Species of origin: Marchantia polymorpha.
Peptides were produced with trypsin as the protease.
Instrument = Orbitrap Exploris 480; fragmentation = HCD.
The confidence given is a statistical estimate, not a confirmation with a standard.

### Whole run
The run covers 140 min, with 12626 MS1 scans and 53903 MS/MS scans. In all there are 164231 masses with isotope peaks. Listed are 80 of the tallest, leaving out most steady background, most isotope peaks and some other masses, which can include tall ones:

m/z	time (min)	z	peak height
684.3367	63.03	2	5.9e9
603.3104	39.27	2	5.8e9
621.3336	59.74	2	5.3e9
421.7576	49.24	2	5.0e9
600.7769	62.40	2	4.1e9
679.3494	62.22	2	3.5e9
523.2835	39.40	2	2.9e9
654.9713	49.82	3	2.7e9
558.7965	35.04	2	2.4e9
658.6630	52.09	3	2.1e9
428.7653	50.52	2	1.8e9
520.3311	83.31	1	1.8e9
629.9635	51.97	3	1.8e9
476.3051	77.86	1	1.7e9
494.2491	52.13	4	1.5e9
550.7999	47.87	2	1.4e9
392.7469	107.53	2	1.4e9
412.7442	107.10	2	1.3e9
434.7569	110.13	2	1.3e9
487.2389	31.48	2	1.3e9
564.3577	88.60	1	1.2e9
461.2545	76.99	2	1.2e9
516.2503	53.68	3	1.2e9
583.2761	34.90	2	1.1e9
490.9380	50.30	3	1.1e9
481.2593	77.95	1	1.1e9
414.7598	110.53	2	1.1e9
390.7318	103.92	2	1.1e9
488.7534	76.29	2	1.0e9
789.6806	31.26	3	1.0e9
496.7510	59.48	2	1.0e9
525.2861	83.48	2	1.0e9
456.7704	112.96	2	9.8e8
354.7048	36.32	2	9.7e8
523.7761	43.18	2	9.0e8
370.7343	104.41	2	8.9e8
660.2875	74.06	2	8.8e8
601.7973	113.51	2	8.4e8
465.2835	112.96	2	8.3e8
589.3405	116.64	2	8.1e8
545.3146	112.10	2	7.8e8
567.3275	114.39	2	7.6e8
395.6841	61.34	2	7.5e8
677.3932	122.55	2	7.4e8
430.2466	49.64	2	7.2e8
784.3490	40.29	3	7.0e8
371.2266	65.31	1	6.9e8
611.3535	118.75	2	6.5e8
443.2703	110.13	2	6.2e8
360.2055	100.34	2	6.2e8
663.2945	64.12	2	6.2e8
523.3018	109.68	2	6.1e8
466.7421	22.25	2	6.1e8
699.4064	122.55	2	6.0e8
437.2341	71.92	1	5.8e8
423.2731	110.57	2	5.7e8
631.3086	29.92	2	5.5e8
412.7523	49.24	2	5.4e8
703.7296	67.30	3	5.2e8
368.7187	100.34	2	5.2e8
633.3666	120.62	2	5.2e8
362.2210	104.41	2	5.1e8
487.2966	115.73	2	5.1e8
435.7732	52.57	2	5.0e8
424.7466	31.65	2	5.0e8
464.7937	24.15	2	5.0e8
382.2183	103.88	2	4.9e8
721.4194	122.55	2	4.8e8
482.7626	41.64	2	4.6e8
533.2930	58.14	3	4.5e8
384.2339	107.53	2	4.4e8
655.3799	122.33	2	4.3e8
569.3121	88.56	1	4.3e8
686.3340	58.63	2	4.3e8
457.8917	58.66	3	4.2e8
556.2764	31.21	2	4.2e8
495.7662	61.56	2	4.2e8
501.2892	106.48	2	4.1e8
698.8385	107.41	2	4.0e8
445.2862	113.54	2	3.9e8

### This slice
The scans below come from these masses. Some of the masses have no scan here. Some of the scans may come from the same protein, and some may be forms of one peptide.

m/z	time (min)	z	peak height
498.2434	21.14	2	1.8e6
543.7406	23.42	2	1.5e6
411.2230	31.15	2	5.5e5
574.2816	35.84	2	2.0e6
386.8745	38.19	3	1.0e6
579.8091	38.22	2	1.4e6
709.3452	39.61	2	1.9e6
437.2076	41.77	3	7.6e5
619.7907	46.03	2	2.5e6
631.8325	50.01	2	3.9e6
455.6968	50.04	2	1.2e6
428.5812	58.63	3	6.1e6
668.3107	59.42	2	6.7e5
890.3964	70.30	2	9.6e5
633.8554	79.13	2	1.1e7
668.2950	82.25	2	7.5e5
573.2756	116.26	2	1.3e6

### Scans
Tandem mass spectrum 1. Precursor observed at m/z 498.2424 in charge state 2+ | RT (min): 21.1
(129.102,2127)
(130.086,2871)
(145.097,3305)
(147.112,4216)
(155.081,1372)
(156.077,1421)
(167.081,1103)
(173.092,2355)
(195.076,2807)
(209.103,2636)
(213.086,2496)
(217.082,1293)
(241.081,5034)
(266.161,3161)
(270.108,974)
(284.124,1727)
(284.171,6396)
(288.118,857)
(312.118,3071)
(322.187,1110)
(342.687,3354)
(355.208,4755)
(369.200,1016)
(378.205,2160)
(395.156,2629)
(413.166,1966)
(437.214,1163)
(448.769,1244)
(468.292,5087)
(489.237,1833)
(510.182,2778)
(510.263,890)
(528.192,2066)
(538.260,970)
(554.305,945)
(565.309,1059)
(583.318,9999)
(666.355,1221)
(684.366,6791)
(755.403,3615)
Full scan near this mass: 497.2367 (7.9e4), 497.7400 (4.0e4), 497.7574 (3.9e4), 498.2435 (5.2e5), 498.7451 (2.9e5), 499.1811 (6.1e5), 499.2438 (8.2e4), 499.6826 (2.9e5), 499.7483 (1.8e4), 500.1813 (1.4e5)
Leading candidate: EE(-18.01)ATDLAHK, 45%; alternatively E(-18.01)EATDLAHK, 45%
From: COR domain-containing protein (Mp_1g27080, A0AAF6AUR5)
Peak identities, taking the likeliest candidate: 147.112 [y1], 284.171 [y2], 355.208 [y3], 468.292 [y4], 583.318 [y5], 684.366 [y6], 342.687 [y6++], 755.403 [y7], 378.205 [y7++], 241.081 [b2], 312.118 [b3], 413.166 [b4], 528.192 [b5], 129.102 [y1-H2O], 130.086 [y1-NH3], 266.161 [y2-H2O], 565.309 [y5-H2O], 666.355 [y6-H2O], 369.200 [y7-H2O++], 395.156 [b4-H2O], 510.182 [b5-H2O], 213.086 [a2], 284.124 [a3], 489.237 [precursor-H2O++], 145.097 [AT-CO internal], 155.081 [AT-H2O internal], 173.092 [AT internal], 209.103 [AH internal], 217.082 [TD internal], 270.108 [ATD-H2O internal], 288.118 [ATD internal], 322.187 [LAH internal], 437.214 [DLAH internal]

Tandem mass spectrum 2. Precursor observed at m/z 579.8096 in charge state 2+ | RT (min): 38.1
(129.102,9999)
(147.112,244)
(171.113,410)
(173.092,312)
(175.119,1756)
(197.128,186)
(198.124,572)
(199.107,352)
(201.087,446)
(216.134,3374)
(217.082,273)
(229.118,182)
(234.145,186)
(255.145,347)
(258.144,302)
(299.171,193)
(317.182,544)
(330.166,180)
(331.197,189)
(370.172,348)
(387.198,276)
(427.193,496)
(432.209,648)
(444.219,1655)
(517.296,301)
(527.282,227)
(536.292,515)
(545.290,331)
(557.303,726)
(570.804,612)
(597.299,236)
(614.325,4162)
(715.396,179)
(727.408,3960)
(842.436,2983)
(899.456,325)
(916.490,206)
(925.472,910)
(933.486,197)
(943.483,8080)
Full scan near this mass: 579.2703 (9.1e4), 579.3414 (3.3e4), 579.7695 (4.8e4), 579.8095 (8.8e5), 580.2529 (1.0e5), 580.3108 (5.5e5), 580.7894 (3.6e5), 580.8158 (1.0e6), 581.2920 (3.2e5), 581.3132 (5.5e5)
Leading candidate: SKTDLGLGPDR, 99%
From: COR domain-containing protein (Mp_1g27080, A0AAF6AUR5)
Peak identities: 175.119 [y1], 387.198 [y3], 444.219 [y4], 557.303 [y5], 614.325 [y6], 727.408 [y7], 842.436 [y8], 943.483 [y9], 536.292 [y10++], 216.134 [b2], 317.182 [b3], 432.209 [b4], 545.290 [b5], 715.396 [b7], 370.172 [y3-NH3], 427.193 [y4-NH3], 597.299 [y6-NH3], 925.472 [y9-H2O], 198.124 [b2-H2O], 199.107 [b2-NH3], 299.171 [b3-H2O], 527.282 [b5-H2O], 517.296 [a5], 570.804 [precursor-H2O++], 171.113 [LG internal], 217.082 [TD internal], 229.118 [DL internal], 330.166 [TDL internal]

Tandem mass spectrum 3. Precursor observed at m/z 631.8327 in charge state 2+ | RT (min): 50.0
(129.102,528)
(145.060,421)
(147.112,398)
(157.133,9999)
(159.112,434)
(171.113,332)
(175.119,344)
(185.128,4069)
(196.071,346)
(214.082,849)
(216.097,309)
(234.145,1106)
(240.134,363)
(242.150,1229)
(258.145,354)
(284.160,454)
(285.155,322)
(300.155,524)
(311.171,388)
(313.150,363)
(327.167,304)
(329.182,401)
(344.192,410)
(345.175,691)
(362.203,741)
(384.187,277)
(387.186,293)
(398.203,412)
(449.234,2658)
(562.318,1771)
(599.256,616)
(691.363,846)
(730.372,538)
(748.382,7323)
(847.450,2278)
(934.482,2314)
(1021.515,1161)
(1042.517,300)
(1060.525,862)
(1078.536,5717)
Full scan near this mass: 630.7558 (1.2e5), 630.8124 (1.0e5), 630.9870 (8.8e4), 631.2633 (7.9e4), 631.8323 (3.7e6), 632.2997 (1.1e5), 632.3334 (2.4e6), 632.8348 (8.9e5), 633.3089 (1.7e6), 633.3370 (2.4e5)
Leading candidate: ALGSSVGELSQSK, 99%
From: AAA+ ATPase domain-containing protein (AXG93_4201s1410, A0A176WAZ9)
Peak identities: 147.112 [y1], 234.145 [y2], 362.203 [y3], 449.234 [y4], 562.318 [y5], 691.363 [y6], 748.382 [y7], 847.450 [y8], 934.482 [y9], 1021.515 [y10], 1078.536 [y11], 185.128 [b2], 242.150 [b3], 329.182 [b4], 129.102 [y1-H2O], 344.192 [y3-H2O], 345.175 [y3-NH3], 730.372 [y7-H2O], 1060.525 [y11-H2O], 311.171 [b4-H2O], 398.203 [b5-H2O], 157.133 [a2], 145.060 [GS internal], 171.113 [LG internal], 216.097 [SQ internal], 240.134 [LGS-H2O internal], 258.145 [LGS internal], 300.155 [GEL internal], 387.186 [GELS internal]

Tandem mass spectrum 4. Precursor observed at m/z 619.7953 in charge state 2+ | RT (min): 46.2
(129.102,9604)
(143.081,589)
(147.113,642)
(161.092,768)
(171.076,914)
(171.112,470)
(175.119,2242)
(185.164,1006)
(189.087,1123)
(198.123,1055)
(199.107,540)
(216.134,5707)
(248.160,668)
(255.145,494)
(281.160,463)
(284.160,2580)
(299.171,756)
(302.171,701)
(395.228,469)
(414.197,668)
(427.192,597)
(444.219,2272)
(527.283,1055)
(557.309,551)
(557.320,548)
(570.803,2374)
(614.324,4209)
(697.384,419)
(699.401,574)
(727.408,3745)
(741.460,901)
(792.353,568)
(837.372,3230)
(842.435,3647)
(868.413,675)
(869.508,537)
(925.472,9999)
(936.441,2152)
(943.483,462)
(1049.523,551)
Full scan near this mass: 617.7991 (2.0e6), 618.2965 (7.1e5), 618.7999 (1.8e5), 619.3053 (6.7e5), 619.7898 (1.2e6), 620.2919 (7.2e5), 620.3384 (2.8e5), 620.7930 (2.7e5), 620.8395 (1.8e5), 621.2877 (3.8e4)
Relative to scan 2, the neutral mass is about 79.97 Da heavier. Shared peaks include that scan's b2, y1, y4, y5, y6, y7 and y8.
Leading candidate: SKT(+79.97)DLGLGPDR, 65%; alternatively S(+79.97)KTDLGLGPDR, 25%
From: COR domain-containing protein (Mp_1g27080, A0AAF6AUR5)
Peak identities, taking the likeliest candidate: 175.119 [y1], 444.219 [y4], 557.309 [y5], 614.324 [y6], 727.408 [y7], 842.435 [y8], 216.134 [b2], 427.192 [y4-NH3], 925.472 [y9-H3PO4], 198.123 [b2-H2O], 199.107 [b2-NH3], 299.171 [b3-H3PO4], 414.197 [b4-H3PO4], 527.283 [b5-H3PO4], 697.384 [b7-H3PO4], 570.803 [precursor-H3PO4++], 171.112 [LG internal]

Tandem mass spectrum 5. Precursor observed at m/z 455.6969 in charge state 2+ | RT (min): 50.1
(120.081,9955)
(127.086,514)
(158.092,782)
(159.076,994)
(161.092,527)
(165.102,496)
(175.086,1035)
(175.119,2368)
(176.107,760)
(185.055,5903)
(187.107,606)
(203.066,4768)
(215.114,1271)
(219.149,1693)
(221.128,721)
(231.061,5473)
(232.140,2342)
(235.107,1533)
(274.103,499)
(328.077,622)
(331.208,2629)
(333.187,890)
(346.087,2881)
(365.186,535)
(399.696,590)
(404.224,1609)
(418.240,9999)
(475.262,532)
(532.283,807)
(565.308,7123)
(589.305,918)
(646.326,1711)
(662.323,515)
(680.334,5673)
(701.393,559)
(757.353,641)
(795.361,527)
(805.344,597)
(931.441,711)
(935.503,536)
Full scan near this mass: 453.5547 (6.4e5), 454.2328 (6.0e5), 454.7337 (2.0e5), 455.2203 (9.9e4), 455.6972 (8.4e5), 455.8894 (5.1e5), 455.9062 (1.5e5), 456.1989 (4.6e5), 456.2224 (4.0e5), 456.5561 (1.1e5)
Leading candidate: DDDFSVGR, 99%
From: Protein kinase domain-containing protein (AXG93_1847s1390, A0A176VIR0)
Peak identities: 175.119 [y1], 232.140 [y2], 331.208 [y3], 418.240 [y4], 565.308 [y5], 680.334 [y6], 795.361 [y7], 231.061 [b2], 346.087 [b3], 158.092 [y1-NH3], 215.114 [y2-NH3], 662.323 [y6-H2O], 328.077 [b3-H2O], 203.066 [a2], 187.107 [SV internal], 235.107 [FS internal], 120.081 [imm F]

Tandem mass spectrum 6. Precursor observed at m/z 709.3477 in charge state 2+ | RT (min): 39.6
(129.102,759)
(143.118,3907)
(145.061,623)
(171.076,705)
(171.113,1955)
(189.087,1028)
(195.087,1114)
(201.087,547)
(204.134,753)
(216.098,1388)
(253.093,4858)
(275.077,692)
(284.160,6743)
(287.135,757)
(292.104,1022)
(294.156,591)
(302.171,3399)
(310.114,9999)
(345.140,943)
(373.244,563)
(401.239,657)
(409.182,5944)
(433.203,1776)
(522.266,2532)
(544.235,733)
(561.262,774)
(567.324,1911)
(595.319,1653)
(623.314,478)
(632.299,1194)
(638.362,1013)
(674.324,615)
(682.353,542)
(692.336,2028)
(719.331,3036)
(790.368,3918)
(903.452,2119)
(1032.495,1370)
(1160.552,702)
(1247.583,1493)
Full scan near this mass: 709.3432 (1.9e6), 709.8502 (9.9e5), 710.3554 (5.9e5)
Leading candidate: AVSGAELASAQGGDGK, 99%
From: AAA+ ATPase domain-containing protein (AXG93_4201s1410, A0A176WAZ9)
Peak identities: 204.134 [y2], 433.203 [y5], 561.262 [y6], 632.299 [y7], 719.331 [y8], 790.368 [y9], 903.452 [y10], 1032.495 [y11], 1160.552 [y13], 1247.583 [y14], 171.113 [b2], 129.102 [y1-H2O], 544.235 [y6-NH3], 143.118 [a2], 216.098 [SGA internal], 287.135 [SAQ internal], 345.140 [SGAE internal]

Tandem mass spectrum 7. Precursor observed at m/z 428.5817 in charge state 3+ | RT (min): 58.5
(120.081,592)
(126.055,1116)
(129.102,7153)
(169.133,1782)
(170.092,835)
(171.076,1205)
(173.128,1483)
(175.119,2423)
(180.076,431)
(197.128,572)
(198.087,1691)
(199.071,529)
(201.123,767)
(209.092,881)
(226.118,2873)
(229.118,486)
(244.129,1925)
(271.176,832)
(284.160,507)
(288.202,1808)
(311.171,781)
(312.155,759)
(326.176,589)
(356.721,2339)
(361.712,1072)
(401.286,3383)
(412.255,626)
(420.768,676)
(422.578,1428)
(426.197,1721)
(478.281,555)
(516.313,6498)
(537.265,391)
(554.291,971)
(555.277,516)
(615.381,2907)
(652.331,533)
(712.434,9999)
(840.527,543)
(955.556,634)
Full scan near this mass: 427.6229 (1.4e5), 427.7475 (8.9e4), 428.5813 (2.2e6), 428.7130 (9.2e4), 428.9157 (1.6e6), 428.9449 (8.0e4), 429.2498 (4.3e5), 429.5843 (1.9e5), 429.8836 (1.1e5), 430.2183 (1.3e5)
Leading candidate: QSIDKPVDILR, 99%
From: COR domain-containing protein (Mp_1g27080, A0AAF6AUR5)
Peak identities: 175.119 [y1], 288.202 [y2], 401.286 [y3], 516.313 [y4], 615.381 [y5], 712.434 [y6], 356.721 [y6++], 840.527 [y7], 420.768 [y7++], 955.556 [y8], 478.281 [y8++], 271.176 [y2-NH3], 412.255 [y7-NH3++], 198.087 [b2-H2O], 199.071 [b2-NH3], 311.171 [b3-H2O], 312.155 [b3-NH3], 426.197 [b4-H2O], 554.291 [b5-H2O], 555.277 [b5-NH3], 652.331 [b6-NH3], 326.176 [b6-H2O++], 422.578 [precursor-H2O+++], 169.133 [PV-CO internal], 173.128 [SI-CO internal], 197.128 [PV internal], 201.123 [SI internal], 229.118 [ID internal], 244.129 [DK internal]

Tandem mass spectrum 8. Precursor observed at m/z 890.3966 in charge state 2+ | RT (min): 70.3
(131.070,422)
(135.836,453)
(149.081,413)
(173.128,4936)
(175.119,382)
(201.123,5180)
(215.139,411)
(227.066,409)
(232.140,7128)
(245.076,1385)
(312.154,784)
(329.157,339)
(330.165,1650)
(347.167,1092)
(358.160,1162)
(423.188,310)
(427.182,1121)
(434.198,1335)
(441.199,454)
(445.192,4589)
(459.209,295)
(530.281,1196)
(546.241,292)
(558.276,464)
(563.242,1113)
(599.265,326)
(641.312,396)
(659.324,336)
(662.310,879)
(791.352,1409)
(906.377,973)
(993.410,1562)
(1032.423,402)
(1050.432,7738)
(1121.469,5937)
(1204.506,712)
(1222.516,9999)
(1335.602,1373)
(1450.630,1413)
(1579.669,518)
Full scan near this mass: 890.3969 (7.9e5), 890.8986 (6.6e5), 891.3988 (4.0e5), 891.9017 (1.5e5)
Leading candidate: SLEDITAGSDEVESN(+0.98)GR, 99%
From: AAA+ ATPase domain-containing protein (AXG93_4201s1410, A0A176WAZ9)
Peak identities: 175.119 [y1], 232.140 [y2], 347.167 [y3], 434.198 [y4], 563.242 [y5], 662.310 [y6], 791.352 [y7], 906.377 [y8], 993.410 [y9], 1050.432 [y10], 1121.469 [y11], 1222.516 [y12], 1335.602 [y13], 1450.630 [y14], 1579.669 [y15], 201.123 [b2], 330.165 [b3], 445.192 [b4], 558.276 [b5], 659.324 [b6], 329.157 [y3-H2O], 1032.423 [y10-H2O], 1204.506 [y12-H2O], 312.154 [b3-H2O], 427.182 [b4-H2O], 641.312 [b6-H2O], 173.128 [a2], 530.281 [a5], 215.139 [IT internal], 227.066 [ED-H2O internal], 245.076 [ED internal], 358.160 [LED internal], 459.209 [EDIT internal]

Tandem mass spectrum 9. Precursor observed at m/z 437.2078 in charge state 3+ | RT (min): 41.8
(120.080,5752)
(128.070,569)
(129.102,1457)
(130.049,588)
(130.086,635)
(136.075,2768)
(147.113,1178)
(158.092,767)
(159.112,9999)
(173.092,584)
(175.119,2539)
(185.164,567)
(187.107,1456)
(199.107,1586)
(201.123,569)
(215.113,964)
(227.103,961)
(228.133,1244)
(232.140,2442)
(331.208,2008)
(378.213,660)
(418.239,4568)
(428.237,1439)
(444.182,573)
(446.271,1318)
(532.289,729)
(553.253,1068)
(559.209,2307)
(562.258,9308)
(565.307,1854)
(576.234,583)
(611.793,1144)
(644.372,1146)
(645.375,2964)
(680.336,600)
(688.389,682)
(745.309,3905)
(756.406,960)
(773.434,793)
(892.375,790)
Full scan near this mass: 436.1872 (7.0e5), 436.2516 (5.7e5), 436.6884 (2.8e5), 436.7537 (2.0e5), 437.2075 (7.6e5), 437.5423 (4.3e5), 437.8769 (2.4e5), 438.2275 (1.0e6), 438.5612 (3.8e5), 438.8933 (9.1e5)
Against scan 5, the neutral mass is about 399.22 Da heavier. The peaks in common include scan 5's y1, y2, y3, y4, y5 and y6. Moved by the same mass: that scan's b3 to 745.309 (b7 here).
Leading candidate: SVGRDDDFSVGR, 99%
From: Protein kinase domain-containing protein (AXG93_1847s1390, A0A176VIR0)
Peak identities: 175.119 [y1], 232.140 [y2], 331.208 [y3], 418.239 [y4], 565.307 [y5], 680.336 [y6], 562.258 [y10++], 611.793 [y11++], 187.107 [b2], 745.309 [b7], 892.375 [b8], 158.092 [y1-NH3], 215.113 [y2-NH3], 553.253 [y10-H2O++], 159.112 [a2], 444.182 [GRDD internal], 120.080 [imm F]

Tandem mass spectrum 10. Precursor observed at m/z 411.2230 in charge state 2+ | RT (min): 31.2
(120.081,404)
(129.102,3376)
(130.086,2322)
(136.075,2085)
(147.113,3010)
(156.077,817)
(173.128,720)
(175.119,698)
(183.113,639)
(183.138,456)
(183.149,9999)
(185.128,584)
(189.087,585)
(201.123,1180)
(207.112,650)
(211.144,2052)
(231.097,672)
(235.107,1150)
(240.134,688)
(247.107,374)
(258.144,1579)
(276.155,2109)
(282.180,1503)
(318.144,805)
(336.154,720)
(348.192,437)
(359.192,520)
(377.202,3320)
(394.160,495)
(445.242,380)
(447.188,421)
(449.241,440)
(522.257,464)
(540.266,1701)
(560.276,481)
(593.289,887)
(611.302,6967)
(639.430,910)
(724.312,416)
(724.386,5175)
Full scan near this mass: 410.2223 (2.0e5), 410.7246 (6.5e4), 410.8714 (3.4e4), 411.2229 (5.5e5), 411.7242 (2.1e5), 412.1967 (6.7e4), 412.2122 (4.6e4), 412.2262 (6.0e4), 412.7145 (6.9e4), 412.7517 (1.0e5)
Leading candidate: PLAYTEK, 99%
From: Small ribosomal subunit protein bS1m (RPS1, P26863)
Peak identities: 147.113 [y1], 276.155 [y2], 377.202 [y3], 540.266 [y4], 611.302 [y5], 724.386 [y6], 211.144 [b2], 282.180 [b3], 445.242 [b4], 129.102 [y1-H2O], 130.086 [y1-NH3], 258.144 [y2-H2O], 359.192 [y3-H2O], 522.257 [y4-H2O], 593.289 [y5-H2O], 183.149 [a2], 185.128 [LA internal], 207.112 [AY-CO internal], 231.097 [TE internal], 235.107 [AY internal], 318.144 [AYT-H2O internal], 336.154 [AYT internal], 348.192 [LAY internal], 394.160 [YTE internal], 449.241 [LAYT internal], 136.075 [imm Y]

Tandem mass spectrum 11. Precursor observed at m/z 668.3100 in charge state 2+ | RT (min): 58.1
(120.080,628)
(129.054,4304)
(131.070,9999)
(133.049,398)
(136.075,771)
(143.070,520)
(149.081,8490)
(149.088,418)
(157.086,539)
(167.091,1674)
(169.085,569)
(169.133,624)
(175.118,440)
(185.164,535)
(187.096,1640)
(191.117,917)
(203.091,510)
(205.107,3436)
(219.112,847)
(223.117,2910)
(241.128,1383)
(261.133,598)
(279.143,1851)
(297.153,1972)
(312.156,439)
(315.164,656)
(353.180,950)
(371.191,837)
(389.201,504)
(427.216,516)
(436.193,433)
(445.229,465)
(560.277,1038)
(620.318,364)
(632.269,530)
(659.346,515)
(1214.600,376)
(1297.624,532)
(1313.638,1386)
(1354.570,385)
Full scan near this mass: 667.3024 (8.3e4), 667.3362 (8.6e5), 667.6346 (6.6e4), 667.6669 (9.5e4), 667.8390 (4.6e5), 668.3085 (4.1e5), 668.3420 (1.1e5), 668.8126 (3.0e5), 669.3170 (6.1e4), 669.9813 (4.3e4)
Leading candidate: unassigned

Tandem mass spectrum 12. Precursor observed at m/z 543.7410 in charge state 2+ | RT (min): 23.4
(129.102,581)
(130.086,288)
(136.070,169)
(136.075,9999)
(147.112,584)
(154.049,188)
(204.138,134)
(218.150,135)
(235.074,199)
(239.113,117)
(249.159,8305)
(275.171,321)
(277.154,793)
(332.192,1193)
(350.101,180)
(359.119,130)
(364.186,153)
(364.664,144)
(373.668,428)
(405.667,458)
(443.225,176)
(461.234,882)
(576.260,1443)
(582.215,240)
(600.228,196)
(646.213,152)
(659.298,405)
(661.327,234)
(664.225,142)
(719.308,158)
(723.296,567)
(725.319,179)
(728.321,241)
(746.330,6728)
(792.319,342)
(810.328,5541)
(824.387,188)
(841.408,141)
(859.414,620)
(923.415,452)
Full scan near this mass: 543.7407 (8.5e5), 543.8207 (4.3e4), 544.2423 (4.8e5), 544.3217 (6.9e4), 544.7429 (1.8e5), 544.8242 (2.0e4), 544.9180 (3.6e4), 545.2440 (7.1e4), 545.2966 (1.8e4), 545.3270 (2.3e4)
Leading candidate: YISM(+15.99)DEGGAK, 99%
From: COR domain-containing protein (Mp_1g27080, A0AAF6AUR5)
Peak identities: 147.112 [y1], 218.150 [y2], 275.171 [y3], 332.192 [y4], 461.234 [y5], 576.260 [y6], 723.296 [y7], 810.328 [y8], 405.667 [y8++], 923.415 [y9], 277.154 [b2], 364.186 [b3], 129.102 [y1-H2O], 130.086 [y1-NH3], 443.225 [y5-H2O], 659.298 [y7-CH4SO], 746.330 [y8-CH4SO], 792.319 [y8-H2O], 373.668 [y8-CH4SO++], 859.414 [y9-CH4SO], 249.159 [a2], 235.074 [SM(+15.99) internal], 350.101 [SM(+15.99)D internal], 359.119 [DEGG internal], 136.075 [imm Y]

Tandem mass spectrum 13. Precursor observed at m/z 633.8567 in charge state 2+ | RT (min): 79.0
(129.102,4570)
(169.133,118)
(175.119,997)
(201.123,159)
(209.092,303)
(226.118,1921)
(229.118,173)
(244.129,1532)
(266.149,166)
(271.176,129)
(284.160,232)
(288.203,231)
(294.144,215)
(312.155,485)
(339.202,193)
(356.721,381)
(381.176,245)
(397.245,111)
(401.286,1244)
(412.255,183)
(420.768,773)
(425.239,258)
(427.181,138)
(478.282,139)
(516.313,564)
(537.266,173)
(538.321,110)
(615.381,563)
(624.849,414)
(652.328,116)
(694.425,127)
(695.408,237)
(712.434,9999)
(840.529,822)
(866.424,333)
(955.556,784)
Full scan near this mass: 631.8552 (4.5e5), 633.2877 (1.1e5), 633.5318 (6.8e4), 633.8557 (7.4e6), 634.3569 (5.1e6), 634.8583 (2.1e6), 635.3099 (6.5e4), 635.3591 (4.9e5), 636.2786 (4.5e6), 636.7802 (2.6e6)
Against scan 7, this peptide measures about 17.02 Da lighter. Shared peaks include scan 7's y4, y5, y6, y6++, y7, y7++, y8 and y8++.
Leading candidate: (-17.03)-QSIDKPVDILR, 99%
From: COR domain-containing protein (Mp_1g27080, A0AAF6AUR5)
Peak identities: 175.119 [y1], 288.203 [y2], 401.286 [y3], 516.313 [y4], 615.381 [y5], 712.434 [y6], 356.721 [y6++], 840.529 [y7], 420.768 [y7++], 955.556 [y8], 478.282 [y8++], 312.155 [b3], 427.181 [b4], 652.328 [b6], 866.424 [b8], 271.176 [y2-NH3], 694.425 [y6-H2O], 695.408 [y6-NH3], 412.255 [y7-NH3++], 294.144 [b3-H2O], 537.266 [b5-H2O], 284.160 [a3], 624.849 [precursor-H2O++], 201.123 [SI internal], 229.118 [ID internal], 244.129 [DK internal], 425.239 [PVDI internal], 538.321 [PVDIL internal]

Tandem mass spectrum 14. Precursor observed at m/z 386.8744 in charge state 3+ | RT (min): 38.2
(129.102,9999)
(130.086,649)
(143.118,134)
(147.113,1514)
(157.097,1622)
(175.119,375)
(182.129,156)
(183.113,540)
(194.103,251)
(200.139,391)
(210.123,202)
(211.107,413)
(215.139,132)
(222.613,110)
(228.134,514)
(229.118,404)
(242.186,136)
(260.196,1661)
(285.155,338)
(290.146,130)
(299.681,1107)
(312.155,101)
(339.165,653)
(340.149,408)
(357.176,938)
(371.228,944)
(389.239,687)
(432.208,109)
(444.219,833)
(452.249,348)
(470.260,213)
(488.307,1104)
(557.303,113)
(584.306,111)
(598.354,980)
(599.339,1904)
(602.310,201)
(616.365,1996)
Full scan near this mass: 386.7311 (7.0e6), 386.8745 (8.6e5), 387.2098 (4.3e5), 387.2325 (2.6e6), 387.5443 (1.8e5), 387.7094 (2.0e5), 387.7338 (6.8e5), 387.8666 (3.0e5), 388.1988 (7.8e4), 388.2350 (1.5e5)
Same neutral mass as scan 2, at another charge and at about the same time. Shared peaks include that scan's b4, y1, y4 and y5.
Leading candidate: SKTDLGLGPDR, 90%
From: COR domain-containing protein (Mp_1g27080, A0AAF6AUR5)
Peak identities: 175.119 [y1], 290.146 [y2], 194.103 [y3++], 444.219 [y4], 222.613 [y4++], 557.303 [y5], 432.208 [b4], 602.310 [b6], 584.306 [b6-H2O]

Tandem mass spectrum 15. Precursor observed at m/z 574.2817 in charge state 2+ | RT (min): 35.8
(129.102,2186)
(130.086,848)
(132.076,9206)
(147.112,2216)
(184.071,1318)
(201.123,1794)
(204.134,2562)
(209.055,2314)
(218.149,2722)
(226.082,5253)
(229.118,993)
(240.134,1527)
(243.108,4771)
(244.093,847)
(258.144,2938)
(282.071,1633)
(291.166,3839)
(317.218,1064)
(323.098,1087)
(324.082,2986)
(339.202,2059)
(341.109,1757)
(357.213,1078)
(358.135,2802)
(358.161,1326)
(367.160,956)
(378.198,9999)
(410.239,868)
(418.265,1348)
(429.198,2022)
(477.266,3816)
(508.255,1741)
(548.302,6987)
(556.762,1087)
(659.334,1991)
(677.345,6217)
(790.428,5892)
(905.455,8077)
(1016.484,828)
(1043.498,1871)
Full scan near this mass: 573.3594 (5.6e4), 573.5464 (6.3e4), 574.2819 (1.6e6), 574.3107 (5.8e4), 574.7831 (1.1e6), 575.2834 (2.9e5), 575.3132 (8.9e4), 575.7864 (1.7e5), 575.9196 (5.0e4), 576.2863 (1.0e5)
Leading candidate: NQDLEAVSSGK, 99%
From: AAA+ ATPase domain-containing protein (AXG93_4201s1410, A0A176WAZ9)
Peak identities: 147.112 [y1], 204.134 [y2], 291.166 [y3], 378.198 [y4], 477.266 [y5], 548.302 [y6], 677.345 [y7], 790.428 [y8], 905.455 [y9], 243.108 [b2], 358.135 [b3], 129.102 [y1-H2O], 130.086 [y1-NH3], 659.334 [y7-H2O], 1016.484 [y10-NH3], 508.255 [y10-H2O++], 226.082 [b2-NH3], 341.109 [b3-NH3], 201.123 [DL-CO internal], 229.118 [DL internal], 240.134 [AVS-H2O internal], 244.093 [QD internal], 258.144 [AVS internal], 358.161 [DLE internal], 429.198 [DLEA internal]

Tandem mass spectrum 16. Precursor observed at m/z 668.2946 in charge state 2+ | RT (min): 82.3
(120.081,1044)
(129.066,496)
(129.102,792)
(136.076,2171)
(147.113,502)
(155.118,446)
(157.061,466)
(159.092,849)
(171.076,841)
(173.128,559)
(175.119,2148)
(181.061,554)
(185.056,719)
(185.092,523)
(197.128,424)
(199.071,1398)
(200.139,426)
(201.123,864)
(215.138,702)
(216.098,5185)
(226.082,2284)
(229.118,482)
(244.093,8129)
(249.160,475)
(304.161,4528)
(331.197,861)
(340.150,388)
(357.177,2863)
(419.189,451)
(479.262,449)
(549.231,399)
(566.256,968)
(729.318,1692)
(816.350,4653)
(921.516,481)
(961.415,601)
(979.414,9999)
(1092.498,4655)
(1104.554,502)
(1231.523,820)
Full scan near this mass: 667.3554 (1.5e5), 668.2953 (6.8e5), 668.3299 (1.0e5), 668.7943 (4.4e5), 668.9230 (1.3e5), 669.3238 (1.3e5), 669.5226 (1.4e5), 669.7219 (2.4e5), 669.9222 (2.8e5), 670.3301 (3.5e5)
Leading candidate: NEIYSYFDER, 99%
From: phenylalanine--tRNA ligase (AXG93_4102s1080, A0A176VW54)
Peak identities: 175.119 [y1], 304.161 [y2], 419.189 [y3], 566.256 [y4], 729.318 [y5], 816.350 [y6], 979.414 [y7], 1092.498 [y8], 244.093 [b2], 357.177 [b3], 549.231 [y4-NH3], 226.082 [b2-H2O], 340.150 [b3-NH3], 216.098 [a2], 120.081 [imm F], 136.076 [imm Y]

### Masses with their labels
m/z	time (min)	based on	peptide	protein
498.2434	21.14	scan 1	EE(-18.01)ATDLAHK (site uncertain)	COR domain-containing protein (A0AAF6AUR5)
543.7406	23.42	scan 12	YISM(+15.99)DEGGAK	COR domain-containing protein (A0AAF6AUR5)
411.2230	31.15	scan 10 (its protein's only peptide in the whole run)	PLAYTEK	RPS1 (rests on one peptide)
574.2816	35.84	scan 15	NQDLEAVSSGK	AAA+ ATPase domain-containing protein (A0A176WAZ9)
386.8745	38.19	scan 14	SKTDLGLGPDR	COR domain-containing protein (A0AAF6AUR5)
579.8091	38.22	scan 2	SKTDLGLGPDR	COR domain-containing protein (A0AAF6AUR5)
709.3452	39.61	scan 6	AVSGAELASAQGGDGK	AAA+ ATPase domain-containing protein (A0A176WAZ9)
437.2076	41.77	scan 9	SVGRDDDFSVGR	Protein kinase domain-containing protein (A0A176VIR0)
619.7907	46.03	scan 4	SKT(+79.97)DLGLGPDR (site uncertain)	COR domain-containing protein (A0AAF6AUR5)
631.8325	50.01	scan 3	ALGSSVGELSQSK	AAA+ ATPase domain-containing protein (A0A176WAZ9)
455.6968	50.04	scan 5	DDDFSVGR	Protein kinase domain-containing protein (A0A176VIR0)
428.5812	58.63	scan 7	QSIDKPVDILR	COR domain-containing protein (A0AAF6AUR5)
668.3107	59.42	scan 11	unknown	-
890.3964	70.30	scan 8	SLEDITAGSDEVESN(+0.98)GR	AAA+ ATPase domain-containing protein (A0A176WAZ9)
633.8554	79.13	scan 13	(-17.03)-QSIDKPVDILR	COR domain-containing protein (A0AAF6AUR5)
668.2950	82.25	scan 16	NEIYSYFDER	phenylalanine--tRNA ligase (A0A176VW54)
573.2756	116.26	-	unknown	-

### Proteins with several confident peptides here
- Scans 1, 2, 4, 7, 12, 13 and 14: 4 peptides of COR domain-containing protein (Mp_1g27080, A0AAF6AUR5). These scans cover residues 201-209, 379-388, 1278-1288 and 1364-1374 of its 1638 residues.
- Scans 3, 6, 8 and 15: 4 peptides of AAA+ ATPase domain-containing protein (AXG93_4201s1410, A0A176WAZ9). These scans cover residues 117-127 and 158-203 of its 888 residues.
- Scans 5 and 9: 2 peptides of Protein kinase domain-containing protein (AXG93_1847s1390, A0A176VIR0). These scans cover residues 80-91 of its 769 residues.